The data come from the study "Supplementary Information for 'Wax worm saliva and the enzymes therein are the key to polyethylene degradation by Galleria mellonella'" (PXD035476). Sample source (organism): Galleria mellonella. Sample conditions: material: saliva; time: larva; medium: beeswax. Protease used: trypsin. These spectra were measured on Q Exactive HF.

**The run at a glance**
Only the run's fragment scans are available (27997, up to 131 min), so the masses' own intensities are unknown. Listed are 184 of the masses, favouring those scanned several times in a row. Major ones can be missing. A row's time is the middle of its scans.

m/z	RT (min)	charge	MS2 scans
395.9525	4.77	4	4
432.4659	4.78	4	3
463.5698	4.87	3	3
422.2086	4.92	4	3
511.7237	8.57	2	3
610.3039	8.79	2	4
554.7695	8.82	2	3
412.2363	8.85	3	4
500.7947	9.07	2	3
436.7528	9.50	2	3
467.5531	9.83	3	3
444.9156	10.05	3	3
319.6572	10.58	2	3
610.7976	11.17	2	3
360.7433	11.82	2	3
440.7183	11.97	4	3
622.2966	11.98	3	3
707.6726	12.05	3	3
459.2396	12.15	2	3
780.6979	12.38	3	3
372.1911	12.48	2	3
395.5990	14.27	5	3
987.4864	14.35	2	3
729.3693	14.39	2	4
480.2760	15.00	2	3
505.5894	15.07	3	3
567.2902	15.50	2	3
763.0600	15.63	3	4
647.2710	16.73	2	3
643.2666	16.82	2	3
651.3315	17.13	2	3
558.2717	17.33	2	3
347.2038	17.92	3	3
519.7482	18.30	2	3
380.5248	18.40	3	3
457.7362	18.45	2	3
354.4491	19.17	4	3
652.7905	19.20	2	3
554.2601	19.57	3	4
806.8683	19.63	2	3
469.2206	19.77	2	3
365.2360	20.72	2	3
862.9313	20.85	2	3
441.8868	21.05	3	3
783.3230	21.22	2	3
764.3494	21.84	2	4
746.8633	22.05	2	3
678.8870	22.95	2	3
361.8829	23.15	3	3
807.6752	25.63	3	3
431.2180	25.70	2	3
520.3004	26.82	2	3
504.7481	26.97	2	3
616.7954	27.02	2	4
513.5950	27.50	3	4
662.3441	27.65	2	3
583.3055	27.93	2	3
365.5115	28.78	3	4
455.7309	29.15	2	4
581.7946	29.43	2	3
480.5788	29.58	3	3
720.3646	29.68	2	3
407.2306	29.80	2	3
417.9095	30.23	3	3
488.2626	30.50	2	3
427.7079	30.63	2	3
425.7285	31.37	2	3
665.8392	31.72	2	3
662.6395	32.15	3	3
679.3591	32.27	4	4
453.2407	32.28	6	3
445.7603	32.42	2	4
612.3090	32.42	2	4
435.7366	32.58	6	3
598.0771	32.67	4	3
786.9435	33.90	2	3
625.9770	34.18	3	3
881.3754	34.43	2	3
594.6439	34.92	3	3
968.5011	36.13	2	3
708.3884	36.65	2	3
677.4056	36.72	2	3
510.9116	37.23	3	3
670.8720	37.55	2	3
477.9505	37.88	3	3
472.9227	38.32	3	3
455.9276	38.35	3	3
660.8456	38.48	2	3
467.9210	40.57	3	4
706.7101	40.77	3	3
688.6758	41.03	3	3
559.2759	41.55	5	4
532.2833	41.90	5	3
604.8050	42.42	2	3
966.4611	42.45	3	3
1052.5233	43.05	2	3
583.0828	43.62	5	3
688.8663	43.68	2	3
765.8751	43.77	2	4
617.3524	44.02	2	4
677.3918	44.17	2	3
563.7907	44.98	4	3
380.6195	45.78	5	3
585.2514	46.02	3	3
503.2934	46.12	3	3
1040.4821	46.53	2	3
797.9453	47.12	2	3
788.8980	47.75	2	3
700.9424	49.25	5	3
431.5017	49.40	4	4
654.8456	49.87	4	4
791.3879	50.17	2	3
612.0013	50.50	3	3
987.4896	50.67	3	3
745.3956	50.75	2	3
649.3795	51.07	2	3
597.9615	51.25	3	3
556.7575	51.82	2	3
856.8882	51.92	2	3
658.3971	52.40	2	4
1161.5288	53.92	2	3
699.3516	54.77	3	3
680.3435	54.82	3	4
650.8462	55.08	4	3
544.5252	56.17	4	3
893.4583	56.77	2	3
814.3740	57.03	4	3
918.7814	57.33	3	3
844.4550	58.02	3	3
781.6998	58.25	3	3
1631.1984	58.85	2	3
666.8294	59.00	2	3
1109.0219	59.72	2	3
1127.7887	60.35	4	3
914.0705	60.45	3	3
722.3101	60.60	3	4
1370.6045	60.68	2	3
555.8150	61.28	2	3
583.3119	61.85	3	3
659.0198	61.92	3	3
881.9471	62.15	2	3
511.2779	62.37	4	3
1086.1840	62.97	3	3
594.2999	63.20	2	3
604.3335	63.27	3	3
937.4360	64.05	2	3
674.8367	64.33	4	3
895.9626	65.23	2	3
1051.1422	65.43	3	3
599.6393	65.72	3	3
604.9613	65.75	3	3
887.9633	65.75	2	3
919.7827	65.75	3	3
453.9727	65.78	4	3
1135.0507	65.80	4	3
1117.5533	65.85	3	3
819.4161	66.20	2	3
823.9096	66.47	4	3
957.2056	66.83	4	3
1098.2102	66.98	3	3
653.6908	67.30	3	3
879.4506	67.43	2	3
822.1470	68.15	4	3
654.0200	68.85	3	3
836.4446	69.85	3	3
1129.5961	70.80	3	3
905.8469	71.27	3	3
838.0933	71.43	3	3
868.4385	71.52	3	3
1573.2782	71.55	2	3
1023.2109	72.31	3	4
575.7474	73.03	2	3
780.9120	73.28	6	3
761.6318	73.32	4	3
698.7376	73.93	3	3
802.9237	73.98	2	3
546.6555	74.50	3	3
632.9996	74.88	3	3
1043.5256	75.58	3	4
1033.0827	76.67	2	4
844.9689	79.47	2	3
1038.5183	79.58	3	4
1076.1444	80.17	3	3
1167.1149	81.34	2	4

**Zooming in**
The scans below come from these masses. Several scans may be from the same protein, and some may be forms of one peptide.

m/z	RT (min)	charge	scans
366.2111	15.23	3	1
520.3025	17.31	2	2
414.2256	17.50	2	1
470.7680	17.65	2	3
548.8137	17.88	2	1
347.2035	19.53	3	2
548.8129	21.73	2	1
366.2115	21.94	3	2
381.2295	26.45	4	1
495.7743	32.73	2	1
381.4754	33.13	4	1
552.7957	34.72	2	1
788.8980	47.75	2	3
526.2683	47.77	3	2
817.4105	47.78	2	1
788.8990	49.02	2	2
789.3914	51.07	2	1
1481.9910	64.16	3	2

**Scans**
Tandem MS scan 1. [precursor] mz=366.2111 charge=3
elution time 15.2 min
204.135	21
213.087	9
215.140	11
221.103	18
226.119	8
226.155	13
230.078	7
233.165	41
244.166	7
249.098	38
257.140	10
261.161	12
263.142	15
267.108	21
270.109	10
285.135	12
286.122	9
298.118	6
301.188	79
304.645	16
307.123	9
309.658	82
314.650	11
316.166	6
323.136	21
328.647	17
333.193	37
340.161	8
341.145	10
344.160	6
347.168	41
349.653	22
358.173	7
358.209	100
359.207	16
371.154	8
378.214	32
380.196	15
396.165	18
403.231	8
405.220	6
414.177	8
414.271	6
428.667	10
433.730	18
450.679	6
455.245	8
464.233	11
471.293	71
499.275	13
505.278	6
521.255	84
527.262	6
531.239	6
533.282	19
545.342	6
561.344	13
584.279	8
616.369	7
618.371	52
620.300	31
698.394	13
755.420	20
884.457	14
Labelled peaks: 204.14 is y1 +K(cam), 301.19 is y2 +P, 358.21 is y3 +G, 471.29 is y4 +L, 755.42 is y6 +HF, 378.21 is y6++, 884.46 is y7 +E, 499.28 is y8++ +I, 433.73 is y7-H2O++, 380.20 is internal IEH, 396.17 is internal EHF-H2O, 414.18 is internal EHF, 455.25 is internal HFLG, 527.26 is internal IEHF
Hits:
  VIEHFLGPK(cam) (confidence 65%)
  VIEH(cam)FLGPK (confidence 5%)
  anything else (confidence 30%)

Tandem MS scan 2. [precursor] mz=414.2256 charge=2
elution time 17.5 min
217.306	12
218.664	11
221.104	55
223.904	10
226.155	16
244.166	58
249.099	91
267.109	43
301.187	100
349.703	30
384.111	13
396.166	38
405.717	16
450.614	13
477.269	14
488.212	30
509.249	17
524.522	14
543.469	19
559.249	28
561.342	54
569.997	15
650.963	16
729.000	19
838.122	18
Labelled peaks: 244.17 is y2 +PK, 301.19 is y3 +G, 561.34 is y5 +FL, 349.70 is y6++ +H, 267.11 is b2 +EH, 226.16 is y2-H2O, 249.10 is b2-H2O, 396.17 is b3-H2O, 509.25 is b4-H2O
Hits:
  EHFLGPK (confidence 95%)

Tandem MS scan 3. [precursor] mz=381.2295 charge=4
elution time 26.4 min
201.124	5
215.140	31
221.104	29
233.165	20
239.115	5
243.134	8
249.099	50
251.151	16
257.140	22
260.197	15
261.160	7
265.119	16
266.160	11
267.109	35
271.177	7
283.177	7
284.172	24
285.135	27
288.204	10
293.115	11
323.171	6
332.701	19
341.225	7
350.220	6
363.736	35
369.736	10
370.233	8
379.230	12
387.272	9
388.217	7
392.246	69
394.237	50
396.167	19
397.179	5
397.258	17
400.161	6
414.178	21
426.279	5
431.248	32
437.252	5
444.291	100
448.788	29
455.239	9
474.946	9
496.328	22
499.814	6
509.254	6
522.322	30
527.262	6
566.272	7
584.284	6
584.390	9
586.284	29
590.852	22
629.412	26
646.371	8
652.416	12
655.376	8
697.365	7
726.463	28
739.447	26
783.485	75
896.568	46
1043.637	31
Labelled peaks: 288.20 is y2 +LR, 387.27 is y3 +V, 444.29 is y4 +G, 629.41 is y5 +K(cam), 726.46 is y6 +P, 363.74 is y6++, 783.49 is y7 +G, 392.25 is y7++, 896.57 is y8 +L, 448.79 is y8++, 1043.64 is y9 +F, 522.32 is y9++, 590.85 is y10++ +H, 394.24 is y10+++, 655.38 is y11++ +E, 437.25 is y11+++, 474.95 is y12+++ +I, 271.18 is y2-NH3, 646.37 is y11-H2O++, 215.14 is internal IE-CO, 233.17 is internal FL-CO, 239.12 is internal EH-CO, 243.13 is internal IE, 249.10 is internal EH-H2O, 257.14 is internal HF-CO, 261.16 is internal FL, 267.11 is internal EH, 283.18 is internal PK(cam), 285.14 is internal HF, 396.17 is internal EHF-H2O, 414.18 is internal EHF, 455.24 is internal HFLG, 527.26 is internal IEHF
Hits:
  VIEHFLGPK(cam)GVLR (confidence 90%)

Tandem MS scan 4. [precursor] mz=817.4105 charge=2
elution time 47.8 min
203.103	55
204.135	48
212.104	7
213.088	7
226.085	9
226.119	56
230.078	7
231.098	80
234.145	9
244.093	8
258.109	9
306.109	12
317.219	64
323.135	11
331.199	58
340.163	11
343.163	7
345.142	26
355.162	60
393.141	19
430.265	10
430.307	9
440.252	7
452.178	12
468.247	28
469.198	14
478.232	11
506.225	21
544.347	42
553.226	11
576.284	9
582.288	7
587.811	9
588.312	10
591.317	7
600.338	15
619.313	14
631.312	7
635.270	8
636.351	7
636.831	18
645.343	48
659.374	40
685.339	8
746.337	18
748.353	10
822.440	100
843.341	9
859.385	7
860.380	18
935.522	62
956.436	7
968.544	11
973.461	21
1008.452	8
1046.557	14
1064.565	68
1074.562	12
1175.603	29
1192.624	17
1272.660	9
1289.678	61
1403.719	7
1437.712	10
Labelled peaks: -
Hits: no reliable match

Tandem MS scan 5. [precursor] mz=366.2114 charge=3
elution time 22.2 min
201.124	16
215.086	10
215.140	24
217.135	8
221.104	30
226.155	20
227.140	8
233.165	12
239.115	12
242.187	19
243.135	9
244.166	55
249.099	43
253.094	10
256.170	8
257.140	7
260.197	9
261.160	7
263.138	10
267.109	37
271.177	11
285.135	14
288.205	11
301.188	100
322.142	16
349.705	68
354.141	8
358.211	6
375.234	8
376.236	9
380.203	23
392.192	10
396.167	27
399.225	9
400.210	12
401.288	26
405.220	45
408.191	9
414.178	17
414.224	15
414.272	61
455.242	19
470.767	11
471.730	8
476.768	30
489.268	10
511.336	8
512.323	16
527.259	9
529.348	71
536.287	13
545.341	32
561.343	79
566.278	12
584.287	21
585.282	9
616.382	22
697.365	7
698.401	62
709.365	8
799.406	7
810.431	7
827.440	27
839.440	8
Compared with scan 2, the neutral mass is about 269.18 Da heavier. Recurring here: scan 2's y2, y3, y5 and y6++. Shifted by that mass: that scan's b2 to 536.29 (b4 here).
Labelled peaks: 244.17 is y2 +PK, 301.19 is y3 +G, 414.27 is y4 +L, 561.34 is y5 +F, 698.40 is y6 +H, 349.71 is y6++, 827.44 is y7 +E, 414.22 is y7++, 470.77 is y8++ +I, 399.23 is b3 +(cam)-VIE, 536.29 is b4 +H, 226.16 is y2-H2O, 227.14 is y2-NH3, 405.22 is y7-H2O++, 242.19 is a2, 215.14 is internal IE-CO, 233.17 is internal FL-CO, 239.12 is internal EH-CO, 243.14 is internal IE, 249.10 is internal EH-H2O, 257.14 is internal HF-CO, 261.16 is internal FL, 267.11 is internal EH, 285.14 is internal HF, 396.17 is internal EHF-H2O, 414.18 is internal EHF, 455.24 is internal HFLG, 527.26 is internal IEHF
Hits:
  (cam)-VIEHFLGPK (confidence 85%)
  anything else (confidence 15%)

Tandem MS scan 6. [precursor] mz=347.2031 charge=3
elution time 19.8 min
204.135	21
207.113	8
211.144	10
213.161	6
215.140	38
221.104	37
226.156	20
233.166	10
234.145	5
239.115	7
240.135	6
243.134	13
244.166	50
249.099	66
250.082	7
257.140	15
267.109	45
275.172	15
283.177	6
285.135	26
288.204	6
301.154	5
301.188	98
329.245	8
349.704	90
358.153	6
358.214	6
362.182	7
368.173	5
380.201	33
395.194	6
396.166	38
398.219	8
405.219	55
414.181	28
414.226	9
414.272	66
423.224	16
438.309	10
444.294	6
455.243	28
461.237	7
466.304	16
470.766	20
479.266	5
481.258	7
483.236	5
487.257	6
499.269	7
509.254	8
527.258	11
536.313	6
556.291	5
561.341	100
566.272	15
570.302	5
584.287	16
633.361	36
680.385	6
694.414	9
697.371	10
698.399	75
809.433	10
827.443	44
Relative to scan 5, this peptide measures about 57.02 Da lighter. The peaks in common include scan 5's y3, y4, y5, y6, y6++, y7, y7++ and y8++. Shifted by that mass: scan 5's b4 to 479.27.
Labelled peaks: 244.17 is y2 +PK, 301.19 is y3 +G, 414.27 is y4 +L, 561.34 is y5 +F, 698.40 is y6 +H, 349.70 is y6++, 827.44 is y7 +E, 414.23 is y7++, 470.77 is y8++ +I, 213.16 is b2 +VI, 479.27 is b4 +EH, 240.14 is b4++, 226.16 is y2-H2O, 283.18 is y3-H2O, 809.43 is y7-H2O, 405.22 is y7-H2O++, 215.14 is internal IE-CO, 239.12 is internal EH-CO, 243.13 is internal IE, 249.10 is internal EH-H2O, 257.14 is internal HF-CO, 267.11 is internal EH, 285.14 is internal HF, 396.17 is internal EHF-H2O, 398.22 is internal HFL, 414.18 is internal EHF, 455.24 is internal HFLG
Hits:
  VIEHFLGPK (confidence 99%)

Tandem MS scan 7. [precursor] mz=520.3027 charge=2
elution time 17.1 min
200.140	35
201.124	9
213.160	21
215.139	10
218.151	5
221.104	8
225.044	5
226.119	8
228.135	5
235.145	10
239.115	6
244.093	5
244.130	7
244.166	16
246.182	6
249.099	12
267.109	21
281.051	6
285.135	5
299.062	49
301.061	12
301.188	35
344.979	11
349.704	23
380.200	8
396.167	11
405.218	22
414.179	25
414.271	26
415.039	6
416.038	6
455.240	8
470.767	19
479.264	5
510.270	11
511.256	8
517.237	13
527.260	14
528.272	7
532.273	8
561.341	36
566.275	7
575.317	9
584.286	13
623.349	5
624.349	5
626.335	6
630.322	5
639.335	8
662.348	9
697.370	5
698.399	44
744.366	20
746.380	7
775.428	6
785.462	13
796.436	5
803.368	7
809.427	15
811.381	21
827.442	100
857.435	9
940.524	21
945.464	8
The same neutral mass as scan 6, at another charge, but 3 min earlier. Shared peaks include that scan's y2, y3, y4, y5, y6, y6++, y7 and y8++.
Labelled peaks: 244.17 is y2 +PK, 301.19 is y3 +G, 414.27 is y4 +L, 561.34 is y5 +F, 698.40 is y6 +H, 349.70 is y6++, 827.44 is y7 +E, 940.52 is y8 +I, 470.77 is y8++, 213.16 is b2 +VI, 479.26 is b4 +EH, 626.34 is b5 +F, 796.44 is b7 +LG, 809.43 is y7-H2O, 405.22 is y7-H2O++, 239.12 is internal EH-CO, 249.10 is internal EH-H2O, 267.11 is internal EH, 285.14 is internal HF, 396.17 is internal EHF-H2O, 414.18 is internal EHF, 455.24 is internal HFLG, 527.26 is internal IEHF
Hits:
  VIEHFLGPK (confidence 99%)

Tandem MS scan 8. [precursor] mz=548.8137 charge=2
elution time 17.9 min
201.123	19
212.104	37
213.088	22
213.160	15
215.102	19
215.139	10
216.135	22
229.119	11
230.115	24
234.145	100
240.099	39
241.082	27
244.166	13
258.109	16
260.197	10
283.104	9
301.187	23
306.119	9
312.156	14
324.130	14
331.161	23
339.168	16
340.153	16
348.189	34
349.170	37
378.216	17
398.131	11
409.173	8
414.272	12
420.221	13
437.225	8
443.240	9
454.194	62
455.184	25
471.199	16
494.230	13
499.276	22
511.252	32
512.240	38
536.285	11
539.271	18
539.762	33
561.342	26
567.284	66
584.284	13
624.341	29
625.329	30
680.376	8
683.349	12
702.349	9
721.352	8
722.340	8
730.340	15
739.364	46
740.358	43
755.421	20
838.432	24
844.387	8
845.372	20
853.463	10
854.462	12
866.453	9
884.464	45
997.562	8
Same neutral mass as scan 5, at another charge, but 4 min earlier. A modification may sit on another residue here, which would move the fragments between the two sites. Shared peaks include that scan's b4, y2, y3, y4 and y5.
Labelled peaks: 244.17 is y2 +PK, 301.19 is y3 +G, 414.27 is y4 +L, 561.34 is y5 +F, 755.42 is y6 +H(cam), 378.22 is y6++, 884.46 is y7 +E, 499.28 is y8++ +I, 213.16 is b2 +VI, 536.29 is b4 +EH(cam), 683.35 is b5 +F, 853.46 is b7 +LG, 866.45 is y7-H2O
Hits:
  VIEH(cam)FLGPK (confidence 75%)
  anything else (confidence 25%)

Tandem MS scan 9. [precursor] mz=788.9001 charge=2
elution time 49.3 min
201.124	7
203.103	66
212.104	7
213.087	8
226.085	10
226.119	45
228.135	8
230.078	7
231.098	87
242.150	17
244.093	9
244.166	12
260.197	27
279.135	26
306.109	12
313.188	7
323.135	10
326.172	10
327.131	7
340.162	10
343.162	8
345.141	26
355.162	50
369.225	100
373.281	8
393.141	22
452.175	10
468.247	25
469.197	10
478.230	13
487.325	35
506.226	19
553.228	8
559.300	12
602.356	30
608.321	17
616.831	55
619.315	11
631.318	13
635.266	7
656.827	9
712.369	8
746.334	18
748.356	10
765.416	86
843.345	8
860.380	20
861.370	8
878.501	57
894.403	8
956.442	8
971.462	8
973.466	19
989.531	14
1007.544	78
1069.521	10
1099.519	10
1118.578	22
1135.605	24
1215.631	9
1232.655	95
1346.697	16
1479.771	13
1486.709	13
Labelled peaks: 260.20 is y2 +LK, 373.28 is y3 +I, 487.33 is y4 +N, 602.36 is y5 +D, 765.42 is y6 +Y, 878.50 is y7 +I, 1007.54 is y8 +E, 1135.61 is y9 +Q, 1232.66 is y10 +P, 616.83 is y10++, 1346.70 is y11 +N, 231.10 is b2 +TE, 345.14 is b3 +N, 989.53 is y8-H2O, 1118.58 is y9-NH3, 559.30 is y9-H2O++, 1215.63 is y10-NH3, 608.32 is y10-NH3++, 213.09 is b2-H2O, 327.13 is b3-H2O, 553.23 is b5-NH3, 203.10 is a2, 212.10 is internal NP, 226.09 is internal EN-H2O, 226.12 is internal PQ, 228.14 is internal NI, 230.08 is internal DN, 244.09 is internal EN, 340.16 is internal NPQ, 343.16 is internal DNI, 355.16 is internal PQE, 393.14 is internal YDN, 468.25 is internal PQEI, 506.23 is internal IYDN, 746.33 is internal PQEIYD
Hits:
  TENPQEIYDNILK (confidence 99%)

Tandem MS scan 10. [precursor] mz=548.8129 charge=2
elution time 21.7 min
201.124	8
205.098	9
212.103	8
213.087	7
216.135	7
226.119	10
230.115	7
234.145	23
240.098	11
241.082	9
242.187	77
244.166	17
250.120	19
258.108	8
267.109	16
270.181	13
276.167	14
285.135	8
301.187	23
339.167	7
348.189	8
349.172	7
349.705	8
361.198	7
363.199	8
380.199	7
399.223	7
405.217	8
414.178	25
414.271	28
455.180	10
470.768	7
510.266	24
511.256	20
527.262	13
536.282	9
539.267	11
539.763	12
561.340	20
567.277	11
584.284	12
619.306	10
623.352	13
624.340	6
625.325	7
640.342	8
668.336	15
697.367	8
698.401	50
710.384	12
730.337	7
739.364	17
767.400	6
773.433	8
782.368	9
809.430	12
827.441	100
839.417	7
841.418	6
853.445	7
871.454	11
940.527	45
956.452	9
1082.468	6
The same neutral mass as scan 5, at another charge and at about the same time. Recurring here: that scan's y2, y3, y4, y5, y6, y6++, y7 and y8++.
Labelled peaks: 244.17 is y2 +PK, 301.19 is y3 +G, 414.27 is y4 +L, 561.34 is y5 +F, 698.40 is y6 +H, 349.71 is y6++, 827.44 is y7 +E, 940.53 is y8 +I, 470.77 is y8++, 270.18 is b2 +(cam)-VI, 399.22 is b3 +E, 536.28 is b4 +H, 809.43 is y7-H2O, 405.22 is y7-H2O++, 242.19 is a2, 267.11 is internal EH, 285.14 is internal HF, 414.18 is internal EHF, 527.26 is internal IEHF
Hits:
  (cam)-VIEHFLGPK (confidence 85%)
  anything else (confidence 15%)

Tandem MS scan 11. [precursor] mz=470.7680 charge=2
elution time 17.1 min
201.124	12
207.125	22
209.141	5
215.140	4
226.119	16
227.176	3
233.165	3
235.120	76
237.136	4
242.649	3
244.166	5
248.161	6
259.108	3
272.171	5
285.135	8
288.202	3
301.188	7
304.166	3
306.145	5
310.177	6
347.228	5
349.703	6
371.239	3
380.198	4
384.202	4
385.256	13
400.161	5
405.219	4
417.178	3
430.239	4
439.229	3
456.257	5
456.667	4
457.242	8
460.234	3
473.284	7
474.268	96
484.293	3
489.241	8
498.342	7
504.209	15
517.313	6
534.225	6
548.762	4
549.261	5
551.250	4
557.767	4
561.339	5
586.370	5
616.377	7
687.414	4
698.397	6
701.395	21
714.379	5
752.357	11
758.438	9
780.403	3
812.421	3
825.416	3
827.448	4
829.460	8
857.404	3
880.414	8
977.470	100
Compared with scan 6, the neutral mass is about 99.07 Da lighter. Shared peaks include scan 6's y2, y3, y5, y6, y6++ and y7. Moved by the same mass: scan 6's b4 to 380.20 (b3 here).
Labelled peaks: 244.17 is y2 +PK, 301.19 is y3 +G, 561.34 is y5 +FL, 698.40 is y6 +H, 349.70 is y6++, 827.45 is y7 +E, 380.20 is b3 +IEH, 405.22 is y7-H2O++, 215.14 is a2
Hits:
  IEHFLGPK (confidence 60%)
  anything else (confidence 40%)

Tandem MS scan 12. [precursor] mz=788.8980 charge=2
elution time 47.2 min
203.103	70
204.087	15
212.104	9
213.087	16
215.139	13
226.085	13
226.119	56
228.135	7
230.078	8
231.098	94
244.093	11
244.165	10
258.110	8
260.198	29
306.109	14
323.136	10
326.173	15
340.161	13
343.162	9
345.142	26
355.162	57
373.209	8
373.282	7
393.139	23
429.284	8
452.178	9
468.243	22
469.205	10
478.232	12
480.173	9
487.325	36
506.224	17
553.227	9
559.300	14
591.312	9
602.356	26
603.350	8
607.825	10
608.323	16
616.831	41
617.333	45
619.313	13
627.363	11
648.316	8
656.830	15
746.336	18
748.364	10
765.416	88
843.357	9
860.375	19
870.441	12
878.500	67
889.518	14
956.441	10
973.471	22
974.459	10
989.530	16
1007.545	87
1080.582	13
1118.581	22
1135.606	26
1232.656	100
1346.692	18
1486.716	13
The same precursor as scan 9, but 2 min earlier. Shared peaks include scan 9's y5, y6, y7, y8, y9, y10, y10++ and y11.
Labelled peaks: 260.20 is y2 +LK, 373.28 is y3 +I, 487.33 is y4 +N, 602.36 is y5 +D, 765.42 is y6 +Y, 878.50 is y7 +I, 1007.55 is y8 +E, 1135.61 is y9 +Q, 1232.66 is y10 +P, 616.83 is y10++, 1346.69 is y11 +N, 231.10 is b2 +TE, 345.14 is b3 +N, 989.53 is y8-H2O, 1118.58 is y9-NH3, 559.30 is y9-H2O++, 607.83 is y10-H2O++, 608.32 is y10-NH3++, 213.09 is b2-H2O, 553.23 is b5-NH3, 203.10 is a2, 212.10 is internal NP, 226.09 is internal EN-H2O, 226.12 is internal PQ, 228.14 is internal NI, 230.08 is internal DN, 244.09 is internal EN, 258.11 is internal QE, 340.16 is internal NPQ, 343.16 is internal DNI, 355.16 is internal PQE, 393.14 is internal YDN, 468.24 is internal PQEI, 469.21 is internal ENPQ, 506.22 is internal IYDN, 746.34 is internal PQEIYD, 617.33 is y10++ isotope
Hits:
  TENPQEIYDNILK (confidence 99%)

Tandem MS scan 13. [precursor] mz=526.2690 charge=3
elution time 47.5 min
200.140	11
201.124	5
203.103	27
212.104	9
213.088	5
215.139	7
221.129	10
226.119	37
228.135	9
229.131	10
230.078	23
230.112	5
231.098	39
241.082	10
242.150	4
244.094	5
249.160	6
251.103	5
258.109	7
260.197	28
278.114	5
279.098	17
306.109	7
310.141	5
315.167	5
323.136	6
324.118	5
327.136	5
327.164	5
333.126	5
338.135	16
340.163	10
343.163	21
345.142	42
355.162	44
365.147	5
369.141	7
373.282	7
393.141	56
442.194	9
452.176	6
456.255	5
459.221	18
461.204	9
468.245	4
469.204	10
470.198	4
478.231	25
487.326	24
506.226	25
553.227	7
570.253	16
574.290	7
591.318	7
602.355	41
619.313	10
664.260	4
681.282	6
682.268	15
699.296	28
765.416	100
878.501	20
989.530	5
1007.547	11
The same neutral mass as scan 9, at another charge, but 2 min earlier. Shared peaks include that scan's b3, y2, y3, y4, y5, y6, y7 and y8.
Labelled peaks: 260.20 is y2 +LK, 373.28 is y3 +I, 487.33 is y4 +N, 602.36 is y5 +D, 765.42 is y6 +Y, 878.50 is y7 +I, 1007.55 is y8 +E, 231.10 is b2 +TE, 345.14 is b3 +N, 442.19 is b4 +P, 570.25 is b5 +Q, 699.30 is b6 +E, 989.53 is y8-H2O, 213.09 is b2-H2O, 553.23 is b5-NH3, 681.28 is b6-H2O, 682.27 is b6-NH3, 203.10 is a2, 200.14 is internal NI-CO, 212.10 is internal NP, 226.12 is internal PQ, 228.14 is internal NI, 230.08 is internal DN, 230.11 is internal QE-CO, 244.09 is internal EN, 251.10 is internal YD-CO, 258.11 is internal QE, 279.10 is internal YD, 340.16 is internal NPQ, 343.16 is internal DNI, 355.16 is internal PQE, 393.14 is internal YDN, 468.25 is internal PQEI, 469.20 is internal ENPQ, 506.23 is internal IYDN
Hits:
  TENPQEIYDNILK (confidence 99%)

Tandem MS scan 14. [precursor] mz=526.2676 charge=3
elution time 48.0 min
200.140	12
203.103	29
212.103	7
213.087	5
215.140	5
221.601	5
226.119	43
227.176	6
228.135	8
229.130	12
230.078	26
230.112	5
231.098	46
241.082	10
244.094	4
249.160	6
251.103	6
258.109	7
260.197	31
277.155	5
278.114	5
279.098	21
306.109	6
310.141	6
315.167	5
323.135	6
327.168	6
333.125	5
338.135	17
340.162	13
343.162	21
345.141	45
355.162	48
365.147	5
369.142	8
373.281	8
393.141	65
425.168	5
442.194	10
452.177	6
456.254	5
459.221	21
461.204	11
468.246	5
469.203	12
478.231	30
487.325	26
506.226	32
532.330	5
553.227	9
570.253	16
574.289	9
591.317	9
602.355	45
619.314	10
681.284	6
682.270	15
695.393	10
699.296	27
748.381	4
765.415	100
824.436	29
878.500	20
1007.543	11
The same neutral mass as scan 12, in a different charge state. Recurring here: scan 12's b3, y2, y3, y4, y5, y6, y7 and y8.
Labelled peaks: 260.20 is y2 +LK, 373.28 is y3 +I, 487.33 is y4 +N, 602.36 is y5 +D, 765.42 is y6 +Y, 878.50 is y7 +I, 1007.54 is y8 +E, 231.10 is b2 +TE, 345.14 is b3 +N, 442.19 is b4 +P, 570.25 is b5 +Q, 699.30 is b6 +E, 213.09 is b2-H2O, 425.17 is b4-NH3, 553.23 is b5-NH3, 681.28 is b6-H2O, 682.27 is b6-NH3, 203.10 is a2, 200.14 is internal NI-CO, 212.10 is internal NP, 226.12 is internal PQ, 227.18 is internal IL, 228.14 is internal NI, 230.08 is internal DN, 230.11 is internal QE-CO, 244.09 is internal EN, 249.16 is internal IY-CO, 251.10 is internal YD-CO, 258.11 is internal QE, 277.16 is internal IY, 279.10 is internal YD, 340.16 is internal NPQ, 343.16 is internal DNI, 355.16 is internal PQE, 393.14 is internal YDN, 468.25 is internal PQEI, 469.20 is internal ENPQ, 506.23 is internal IYDN
Hits:
  TENPQEIYDNILK (confidence 99%)

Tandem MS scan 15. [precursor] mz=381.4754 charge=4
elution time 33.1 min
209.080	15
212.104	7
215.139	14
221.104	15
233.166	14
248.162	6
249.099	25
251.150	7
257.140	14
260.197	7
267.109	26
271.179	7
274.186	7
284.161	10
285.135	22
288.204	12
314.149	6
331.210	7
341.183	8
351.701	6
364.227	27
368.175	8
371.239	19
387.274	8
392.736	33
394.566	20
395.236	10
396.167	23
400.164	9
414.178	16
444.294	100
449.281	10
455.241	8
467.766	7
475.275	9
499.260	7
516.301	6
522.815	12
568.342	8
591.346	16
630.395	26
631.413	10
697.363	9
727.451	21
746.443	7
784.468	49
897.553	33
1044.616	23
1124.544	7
Against scan 3, this peptide measures about 0.98 Da heavier. The peaks in common include scan 3's y2, y3 and y4. Moved by the same mass, divided by the ion's charge: scan 3's y5 to 630.40, y6 to 727.45, y6++ to 364.23, y7 to 784.47, y7++ to 392.74.
Labelled peaks: 288.20 is y2 +LR, 387.27 is y3 +V, 444.29 is y4 +G, 630.40 is y5 +K(cm), 727.45 is y6 +P, 364.23 is y6++, 784.47 is y7 +G, 392.74 is y7++, 897.55 is y8 +L, 449.28 is y8++, 1044.62 is y9 +F, 522.82 is y9++, 591.35 is y10++ +H, 394.57 is y10+++, 475.28 is y12+++ +IE, 271.18 is y2-NH3, 249.10 is internal EH-H2O, 257.14 is internal HF-CO, 267.11 is internal EH, 284.16 is internal PK(cm), 285.14 is internal HF, 341.18 is internal GPK(cm), 396.17 is internal EHF-H2O, 414.18 is internal EHF, 455.24 is internal HFLG
Hits:
  VIEHFLGPK(cm)GVLR (confidence 75%)
  anything else (confidence 25%)

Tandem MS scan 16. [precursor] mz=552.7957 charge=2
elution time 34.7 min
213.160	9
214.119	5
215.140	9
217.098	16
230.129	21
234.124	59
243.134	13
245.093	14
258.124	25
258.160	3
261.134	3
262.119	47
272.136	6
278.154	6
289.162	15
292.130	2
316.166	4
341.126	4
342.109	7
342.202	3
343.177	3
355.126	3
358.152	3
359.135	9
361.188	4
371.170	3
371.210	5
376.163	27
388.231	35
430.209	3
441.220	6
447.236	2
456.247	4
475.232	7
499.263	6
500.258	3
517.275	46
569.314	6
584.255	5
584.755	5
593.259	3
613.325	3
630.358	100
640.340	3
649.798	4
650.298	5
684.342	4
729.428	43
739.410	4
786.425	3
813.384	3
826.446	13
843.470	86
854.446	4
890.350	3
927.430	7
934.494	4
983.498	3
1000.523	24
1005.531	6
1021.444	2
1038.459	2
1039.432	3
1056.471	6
Labelled peaks: 289.16 is y3 +GGR, 388.23 is y4 +V, 517.28 is y5 +E, 630.36 is y6 +L, 729.43 is y7 +V, 843.47 is y8 +N, 262.12 is b2 +NF, 376.16 is b3 +N, 475.23 is b4 +V, 272.14 is y3-NH3, 499.26 is y5-H2O, 826.45 is y8-NH3, 245.09 is b2-NH3, 358.15 is b3-H2O, 359.14 is b3-NH3, 234.12 is a2, 447.24 is a4, 213.16 is internal VL, 214.12 is internal NV, 215.14 is internal LE-CO, 243.13 is internal LE, 342.20 is internal VLE, 361.19 is internal FNV, 456.25 is internal NVLE
Hits:
  NFNVLEVGGR (confidence 99%)

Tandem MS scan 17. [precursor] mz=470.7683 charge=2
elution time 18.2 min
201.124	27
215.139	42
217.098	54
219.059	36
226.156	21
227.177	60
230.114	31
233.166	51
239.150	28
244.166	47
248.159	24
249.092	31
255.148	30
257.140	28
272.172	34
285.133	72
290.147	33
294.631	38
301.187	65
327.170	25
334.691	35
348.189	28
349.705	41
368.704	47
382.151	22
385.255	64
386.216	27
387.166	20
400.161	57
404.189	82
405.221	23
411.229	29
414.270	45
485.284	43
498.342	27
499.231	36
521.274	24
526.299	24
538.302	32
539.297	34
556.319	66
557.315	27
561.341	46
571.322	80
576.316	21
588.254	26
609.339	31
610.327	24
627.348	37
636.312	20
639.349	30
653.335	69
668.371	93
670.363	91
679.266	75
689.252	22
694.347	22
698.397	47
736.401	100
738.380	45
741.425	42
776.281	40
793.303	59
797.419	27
Against scan 6, this peptide measures about 99.07 Da lighter. The peaks in common include scan 6's y2, y3, y4, y5, y6 and y6++.
Labelled peaks: 244.17 is y2 +PK, 301.19 is y3 +G, 414.27 is y4 +L, 561.34 is y5 +F, 698.40 is y6 +H, 349.71 is y6++, 226.16 is y2-H2O, 405.22 is y7-H2O++, 215.14 is a2
Hits:
  IEHFLGPK (confidence 80%)
  anything else (confidence 20%)

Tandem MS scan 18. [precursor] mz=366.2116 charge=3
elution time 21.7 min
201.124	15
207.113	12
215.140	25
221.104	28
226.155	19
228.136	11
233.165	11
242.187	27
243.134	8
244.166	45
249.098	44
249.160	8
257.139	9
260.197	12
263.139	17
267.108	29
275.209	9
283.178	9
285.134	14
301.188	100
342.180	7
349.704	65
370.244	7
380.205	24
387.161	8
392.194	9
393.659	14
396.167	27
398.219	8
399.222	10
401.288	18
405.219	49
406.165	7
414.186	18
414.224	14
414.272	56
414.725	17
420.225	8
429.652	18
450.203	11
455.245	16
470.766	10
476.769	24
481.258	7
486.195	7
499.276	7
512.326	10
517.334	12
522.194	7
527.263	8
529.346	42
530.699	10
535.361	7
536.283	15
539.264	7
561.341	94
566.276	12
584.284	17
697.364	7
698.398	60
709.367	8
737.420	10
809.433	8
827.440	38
Same precursor as scan 5. Shared peaks include scan 5's y3, y4, y5, y6, y6++, y7, y7++ and y8++.
Labelled peaks: 244.17 is y2 +PK, 301.19 is y3 +G, 414.27 is y4 +L, 561.34 is y5 +F, 698.40 is y6 +H, 349.70 is y6++, 827.44 is y7 +E, 414.22 is y7++, 470.77 is y8++ +I, 399.22 is b3 +(cam)-VIE, 536.28 is b4 +H, 342.18 is b5++ +F, 226.16 is y2-H2O, 283.18 is y3-H2O, 809.43 is y7-H2O, 405.22 is y7-H2O++, 242.19 is a2, 215.14 is internal IE-CO, 243.13 is internal IE, 249.10 is internal EH-H2O, 257.14 is internal HF-CO, 267.11 is internal EH, 285.13 is internal HF, 398.22 is internal HFL, 527.26 is internal IEHF
Hits:
  (cam)-VIEHFLGPK (confidence 65%)
  anything else (confidence 35%)

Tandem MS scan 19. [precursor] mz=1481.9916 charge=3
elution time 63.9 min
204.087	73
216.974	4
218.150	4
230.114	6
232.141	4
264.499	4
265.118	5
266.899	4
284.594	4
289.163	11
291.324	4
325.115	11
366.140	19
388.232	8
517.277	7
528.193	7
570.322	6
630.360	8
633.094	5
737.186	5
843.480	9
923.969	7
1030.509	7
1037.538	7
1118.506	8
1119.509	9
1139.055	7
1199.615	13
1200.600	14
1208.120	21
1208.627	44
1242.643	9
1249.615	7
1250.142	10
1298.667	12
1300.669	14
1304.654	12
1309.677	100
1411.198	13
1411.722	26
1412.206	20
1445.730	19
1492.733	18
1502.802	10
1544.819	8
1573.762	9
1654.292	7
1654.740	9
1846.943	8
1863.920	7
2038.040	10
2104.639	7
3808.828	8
Labelled peaks: 232.14 is y2 +GR, 289.16 is y3 +G, 388.23 is y4 +V, 517.28 is y5 +E, 630.36 is y6 +L, 843.48 is y8 +NV, 1298.67 is y12, 1445.73 is y13 +F, 1544.82 is y14 +V, 230.11 is b3 +SAA, 570.32 is b6 +LNL, 204.09 is HexNAc, 366.14 is HexHexNAc, 528.19 is Hex2HexNAc, 1208.12 is Y0++, 1309.68 is Y1++, 1411.20 is Y2++, 1654.29 is Y5++, 1208.63 is Y0++ isotope
Hits:
  SAALNLTAEVFGHNFNVLEVGGR with an N-glycan of about 2029 Da, composition not settled (confidence 90%)

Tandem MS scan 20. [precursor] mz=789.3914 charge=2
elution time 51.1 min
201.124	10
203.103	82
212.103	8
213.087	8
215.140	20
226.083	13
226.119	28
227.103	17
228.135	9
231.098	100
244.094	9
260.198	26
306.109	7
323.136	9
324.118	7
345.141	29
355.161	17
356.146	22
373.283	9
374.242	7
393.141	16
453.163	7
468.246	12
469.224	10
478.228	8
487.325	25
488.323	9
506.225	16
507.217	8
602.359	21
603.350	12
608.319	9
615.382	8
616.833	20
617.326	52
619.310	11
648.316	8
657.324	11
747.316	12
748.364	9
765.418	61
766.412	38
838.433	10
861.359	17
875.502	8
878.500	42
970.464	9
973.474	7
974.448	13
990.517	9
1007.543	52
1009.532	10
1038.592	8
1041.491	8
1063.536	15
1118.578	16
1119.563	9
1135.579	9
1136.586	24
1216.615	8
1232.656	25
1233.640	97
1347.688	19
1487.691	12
Relative to scan 9, the neutral mass is about 0.98 Da heavier. The peaks in common include scan 9's b2, b3, y2, y3, y4, y6, y7 and y8. Moved by the same mass, divided by the ion's charge: scan 9's y9 to 1136.59, y10 to 1233.64, y10++ to 617.33, y11 to 1347.69.
Labelled peaks: 260.20 is y2 +LK, 373.28 is y3 +I, 487.33 is y4 +N, 765.42 is y6 +YD, 878.50 is y7 +I, 1007.54 is y8 +E, 1136.59 is y9 +Q(deam), 1233.64 is y10 +P, 617.33 is y10++, 1347.69 is y11 +N, 231.10 is b2 +TE, 345.14 is b3 +N, 990.52 is y8-NH3, 1118.58 is y9-H2O, 1119.56 is y9-NH3, 1216.62 is y10-NH3, 608.32 is y10-H2O++, 213.09 is b2-H2O, 203.10 is a2, 212.10 is internal NP, 226.08 is internal EN-H2O, 227.10 is internal PQ(deam), 228.14 is internal NI, 244.09 is internal EN, 356.15 is internal PQ(deam)E, 393.14 is internal YDN, 506.23 is internal IYDN, 747.32 is internal PQ(deam)EIYD
Hits:
  TENPQ(deam)EIYDNILK (confidence 98%)

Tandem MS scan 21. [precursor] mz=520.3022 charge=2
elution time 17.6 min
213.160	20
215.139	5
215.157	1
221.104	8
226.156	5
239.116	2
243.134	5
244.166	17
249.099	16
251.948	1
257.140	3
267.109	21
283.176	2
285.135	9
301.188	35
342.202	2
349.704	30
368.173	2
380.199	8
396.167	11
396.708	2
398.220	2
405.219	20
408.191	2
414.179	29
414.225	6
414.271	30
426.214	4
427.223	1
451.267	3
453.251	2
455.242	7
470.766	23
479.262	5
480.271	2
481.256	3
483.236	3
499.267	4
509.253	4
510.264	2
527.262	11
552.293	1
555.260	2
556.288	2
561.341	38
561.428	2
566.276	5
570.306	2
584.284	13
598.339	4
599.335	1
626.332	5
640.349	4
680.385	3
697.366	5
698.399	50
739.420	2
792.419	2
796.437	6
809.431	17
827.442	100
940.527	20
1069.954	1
The same precursor as scan 7. The peaks in common include that scan's y3, y4, y5, y6, y6++, y7, y8 and y8++.
Labelled peaks: 244.17 is y2 +PK, 301.19 is y3 +G, 414.27 is y4 +L, 561.34 is y5 +F, 698.40 is y6 +H, 349.70 is y6++, 827.44 is y7 +E, 414.23 is y7++, 940.53 is y8 +I, 470.77 is y8++, 213.16 is b2 +VI, 342.20 is b3 +E, 479.26 is b4 +H, 626.33 is b5 +F, 739.42 is b6 +L, 796.44 is b7 +G, 226.16 is y2-H2O, 283.18 is y3-H2O, 809.43 is y7-H2O, 405.22 is y7-H2O++, 451.27 is a4, 598.34 is a5, 215.14 is internal IE-CO, 239.12 is internal EH-CO, 243.13 is internal IE, 249.10 is internal EH-H2O, 257.14 is internal HF-CO, 267.11 is internal EH, 285.14 is internal HF, 396.17 is internal EHF-H2O, 398.22 is internal HFL, 414.18 is internal EHF, 455.24 is internal HFLG, 527.26 is internal IEHF
Hits:
  VIEHFLGPK (confidence 99%)

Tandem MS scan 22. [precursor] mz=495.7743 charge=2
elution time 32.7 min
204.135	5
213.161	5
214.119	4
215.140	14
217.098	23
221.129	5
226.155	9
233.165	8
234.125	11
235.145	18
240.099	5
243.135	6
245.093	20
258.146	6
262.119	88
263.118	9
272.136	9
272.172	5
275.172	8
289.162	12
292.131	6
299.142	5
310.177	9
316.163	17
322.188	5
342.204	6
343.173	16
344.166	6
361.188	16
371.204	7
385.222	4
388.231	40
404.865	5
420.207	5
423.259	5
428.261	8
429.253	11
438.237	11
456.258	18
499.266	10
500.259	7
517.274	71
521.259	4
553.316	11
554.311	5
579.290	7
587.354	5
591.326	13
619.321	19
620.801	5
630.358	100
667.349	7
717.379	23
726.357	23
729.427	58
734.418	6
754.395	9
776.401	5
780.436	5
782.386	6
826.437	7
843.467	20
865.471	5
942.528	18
Relative to scan 16, this peptide measures about 114.04 Da lighter. Recurring here: that scan's y3, y4, y5, y6, y7 and y8. Shifted by that mass: scan 16's b3 to 262.12 (b2 here), b4 to 361.19 (b3 here).
Labelled peaks: 289.16 is y3 +GGR, 388.23 is y4 +V, 517.27 is y5 +E, 630.36 is y6 +L, 729.43 is y7 +V, 843.47 is y8 +N, 262.12 is b2 +FN, 361.19 is b3 +V, 272.14 is y3-NH3, 371.20 is y4-NH3, 499.27 is y5-H2O, 826.44 is y8-NH3, 245.09 is b2-NH3, 456.26 is b4-H2O, 234.13 is a2, 213.16 is internal VL, 214.12 is internal NV, 215.14 is internal LE-CO, 243.14 is internal LE, 342.20 is internal VLE
Hits:
  FNVLEVGGR (confidence 99%)

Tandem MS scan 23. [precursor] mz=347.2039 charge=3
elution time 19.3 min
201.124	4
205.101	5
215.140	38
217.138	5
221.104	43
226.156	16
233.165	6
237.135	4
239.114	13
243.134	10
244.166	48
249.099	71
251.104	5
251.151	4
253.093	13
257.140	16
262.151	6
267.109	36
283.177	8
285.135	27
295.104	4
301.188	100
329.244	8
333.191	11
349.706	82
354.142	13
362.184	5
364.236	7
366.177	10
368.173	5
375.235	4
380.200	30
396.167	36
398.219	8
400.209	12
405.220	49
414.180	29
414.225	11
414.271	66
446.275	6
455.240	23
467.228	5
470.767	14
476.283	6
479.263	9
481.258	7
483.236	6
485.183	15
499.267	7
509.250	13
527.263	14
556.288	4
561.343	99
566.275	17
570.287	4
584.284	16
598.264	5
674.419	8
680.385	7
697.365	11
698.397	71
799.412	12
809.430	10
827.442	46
The same neutral mass as scan 21, in a different charge state, but 2 min later. Recurring here: scan 21's y3, y4, y5, y6, y6++, y7, y7++ and y8++.
Labelled peaks: 244.17 is y2 +PK, 301.19 is y3 +G, 414.27 is y4 +L, 561.34 is y5 +F, 698.40 is y6 +H, 349.71 is y6++, 827.44 is y7 +E, 414.23 is y7++, 470.77 is y8++ +I, 479.26 is b4, 226.16 is y2-H2O, 283.18 is y3-H2O, 809.43 is y7-H2O, 405.22 is y7-H2O++, 215.14 is internal IE-CO, 239.11 is internal EH-CO, 243.13 is internal IE, 249.10 is internal EH-H2O, 257.14 is internal HF-CO, 267.11 is internal EH, 285.14 is internal HF, 396.17 is internal EHF-H2O, 398.22 is internal HFL, 414.18 is internal EHF, 455.24 is internal HFLG, 527.26 is internal IEHF
Hits:
  VIEHFLGPK (confidence 99%)

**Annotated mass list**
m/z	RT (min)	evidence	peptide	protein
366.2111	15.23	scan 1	VIEHFLGPK(cam) (uncertain)	Apolipophorin isoform X1 (A0A6J1X726), if the peptide is right
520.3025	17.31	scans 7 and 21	VIEHFLGPK	Apolipophorin isoform X1 (A0A6J1X726)
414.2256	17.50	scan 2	EHFLGPK	Apolipophorin isoform X1 (A0A6J1X726)
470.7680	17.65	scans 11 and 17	IEHFLGPK (uncertain)	Apolipophorin isoform X1 (A0A6J1X726), if the peptide is right
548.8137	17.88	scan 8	VIEH(cam)FLGPK (uncertain)	Apolipophorin isoform X1 (A0A6J1X726), if the peptide is right
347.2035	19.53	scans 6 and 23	VIEHFLGPK	Apolipophorin isoform X1 (A0A6J1X726)
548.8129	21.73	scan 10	(cam)-VIEHFLGPK	Apolipophorin isoform X1 (A0A6J1X726)
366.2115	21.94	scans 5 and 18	(cam)-VIEHFLGPK	Apolipophorin isoform X1 (A0A6J1X726)
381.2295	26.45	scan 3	VIEHFLGPK(cam)GVLR	Apolipophorin isoform X1 (A0A6J1X726)
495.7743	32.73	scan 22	FNVLEVGGR	Apolipophorin isoform X1 (A0A6J1X726)
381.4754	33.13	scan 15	VIEHFLGPK(cm)GVLR (uncertain)	Apolipophorin isoform X1 (A0A6J1X726), if the peptide is right
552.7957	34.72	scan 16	NFNVLEVGGR	Apolipophorin isoform X1 (A0A6J1X726)
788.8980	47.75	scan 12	TENPQEIYDNILK	Apolipophorin isoform X1 (A0A6J1X726)
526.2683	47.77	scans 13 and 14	TENPQEIYDNILK	Apolipophorin isoform X1 (A0A6J1X726)
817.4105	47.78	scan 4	not assigned	-
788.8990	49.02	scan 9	TENPQEIYDNILK	Apolipophorin isoform X1 (A0A6J1X726)
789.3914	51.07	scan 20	TENPQ(deam)EIYDNILK	Apolipophorin isoform X1 (A0A6J1X726)
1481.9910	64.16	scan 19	SAALNLTAEVFGHNFNVLEVGGR plus an N-glycan near 2029 Da; its composition is open	Apolipophorin isoform X1 (A0A6J1X726)

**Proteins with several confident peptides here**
- Scans 2, 3, 5, 6, 7, 9, 10, 12, 13, 14, 16, 19, 20, 21, 22 and 23: 7 peptides of Apolipophorin isoform X1 (LOC113521068, A0A6J1X726). These scans cover residues 641-663 and 670-695 of its 3305 residues. Scans 1, 8, 11, 15, 17 and 18 may belong here too.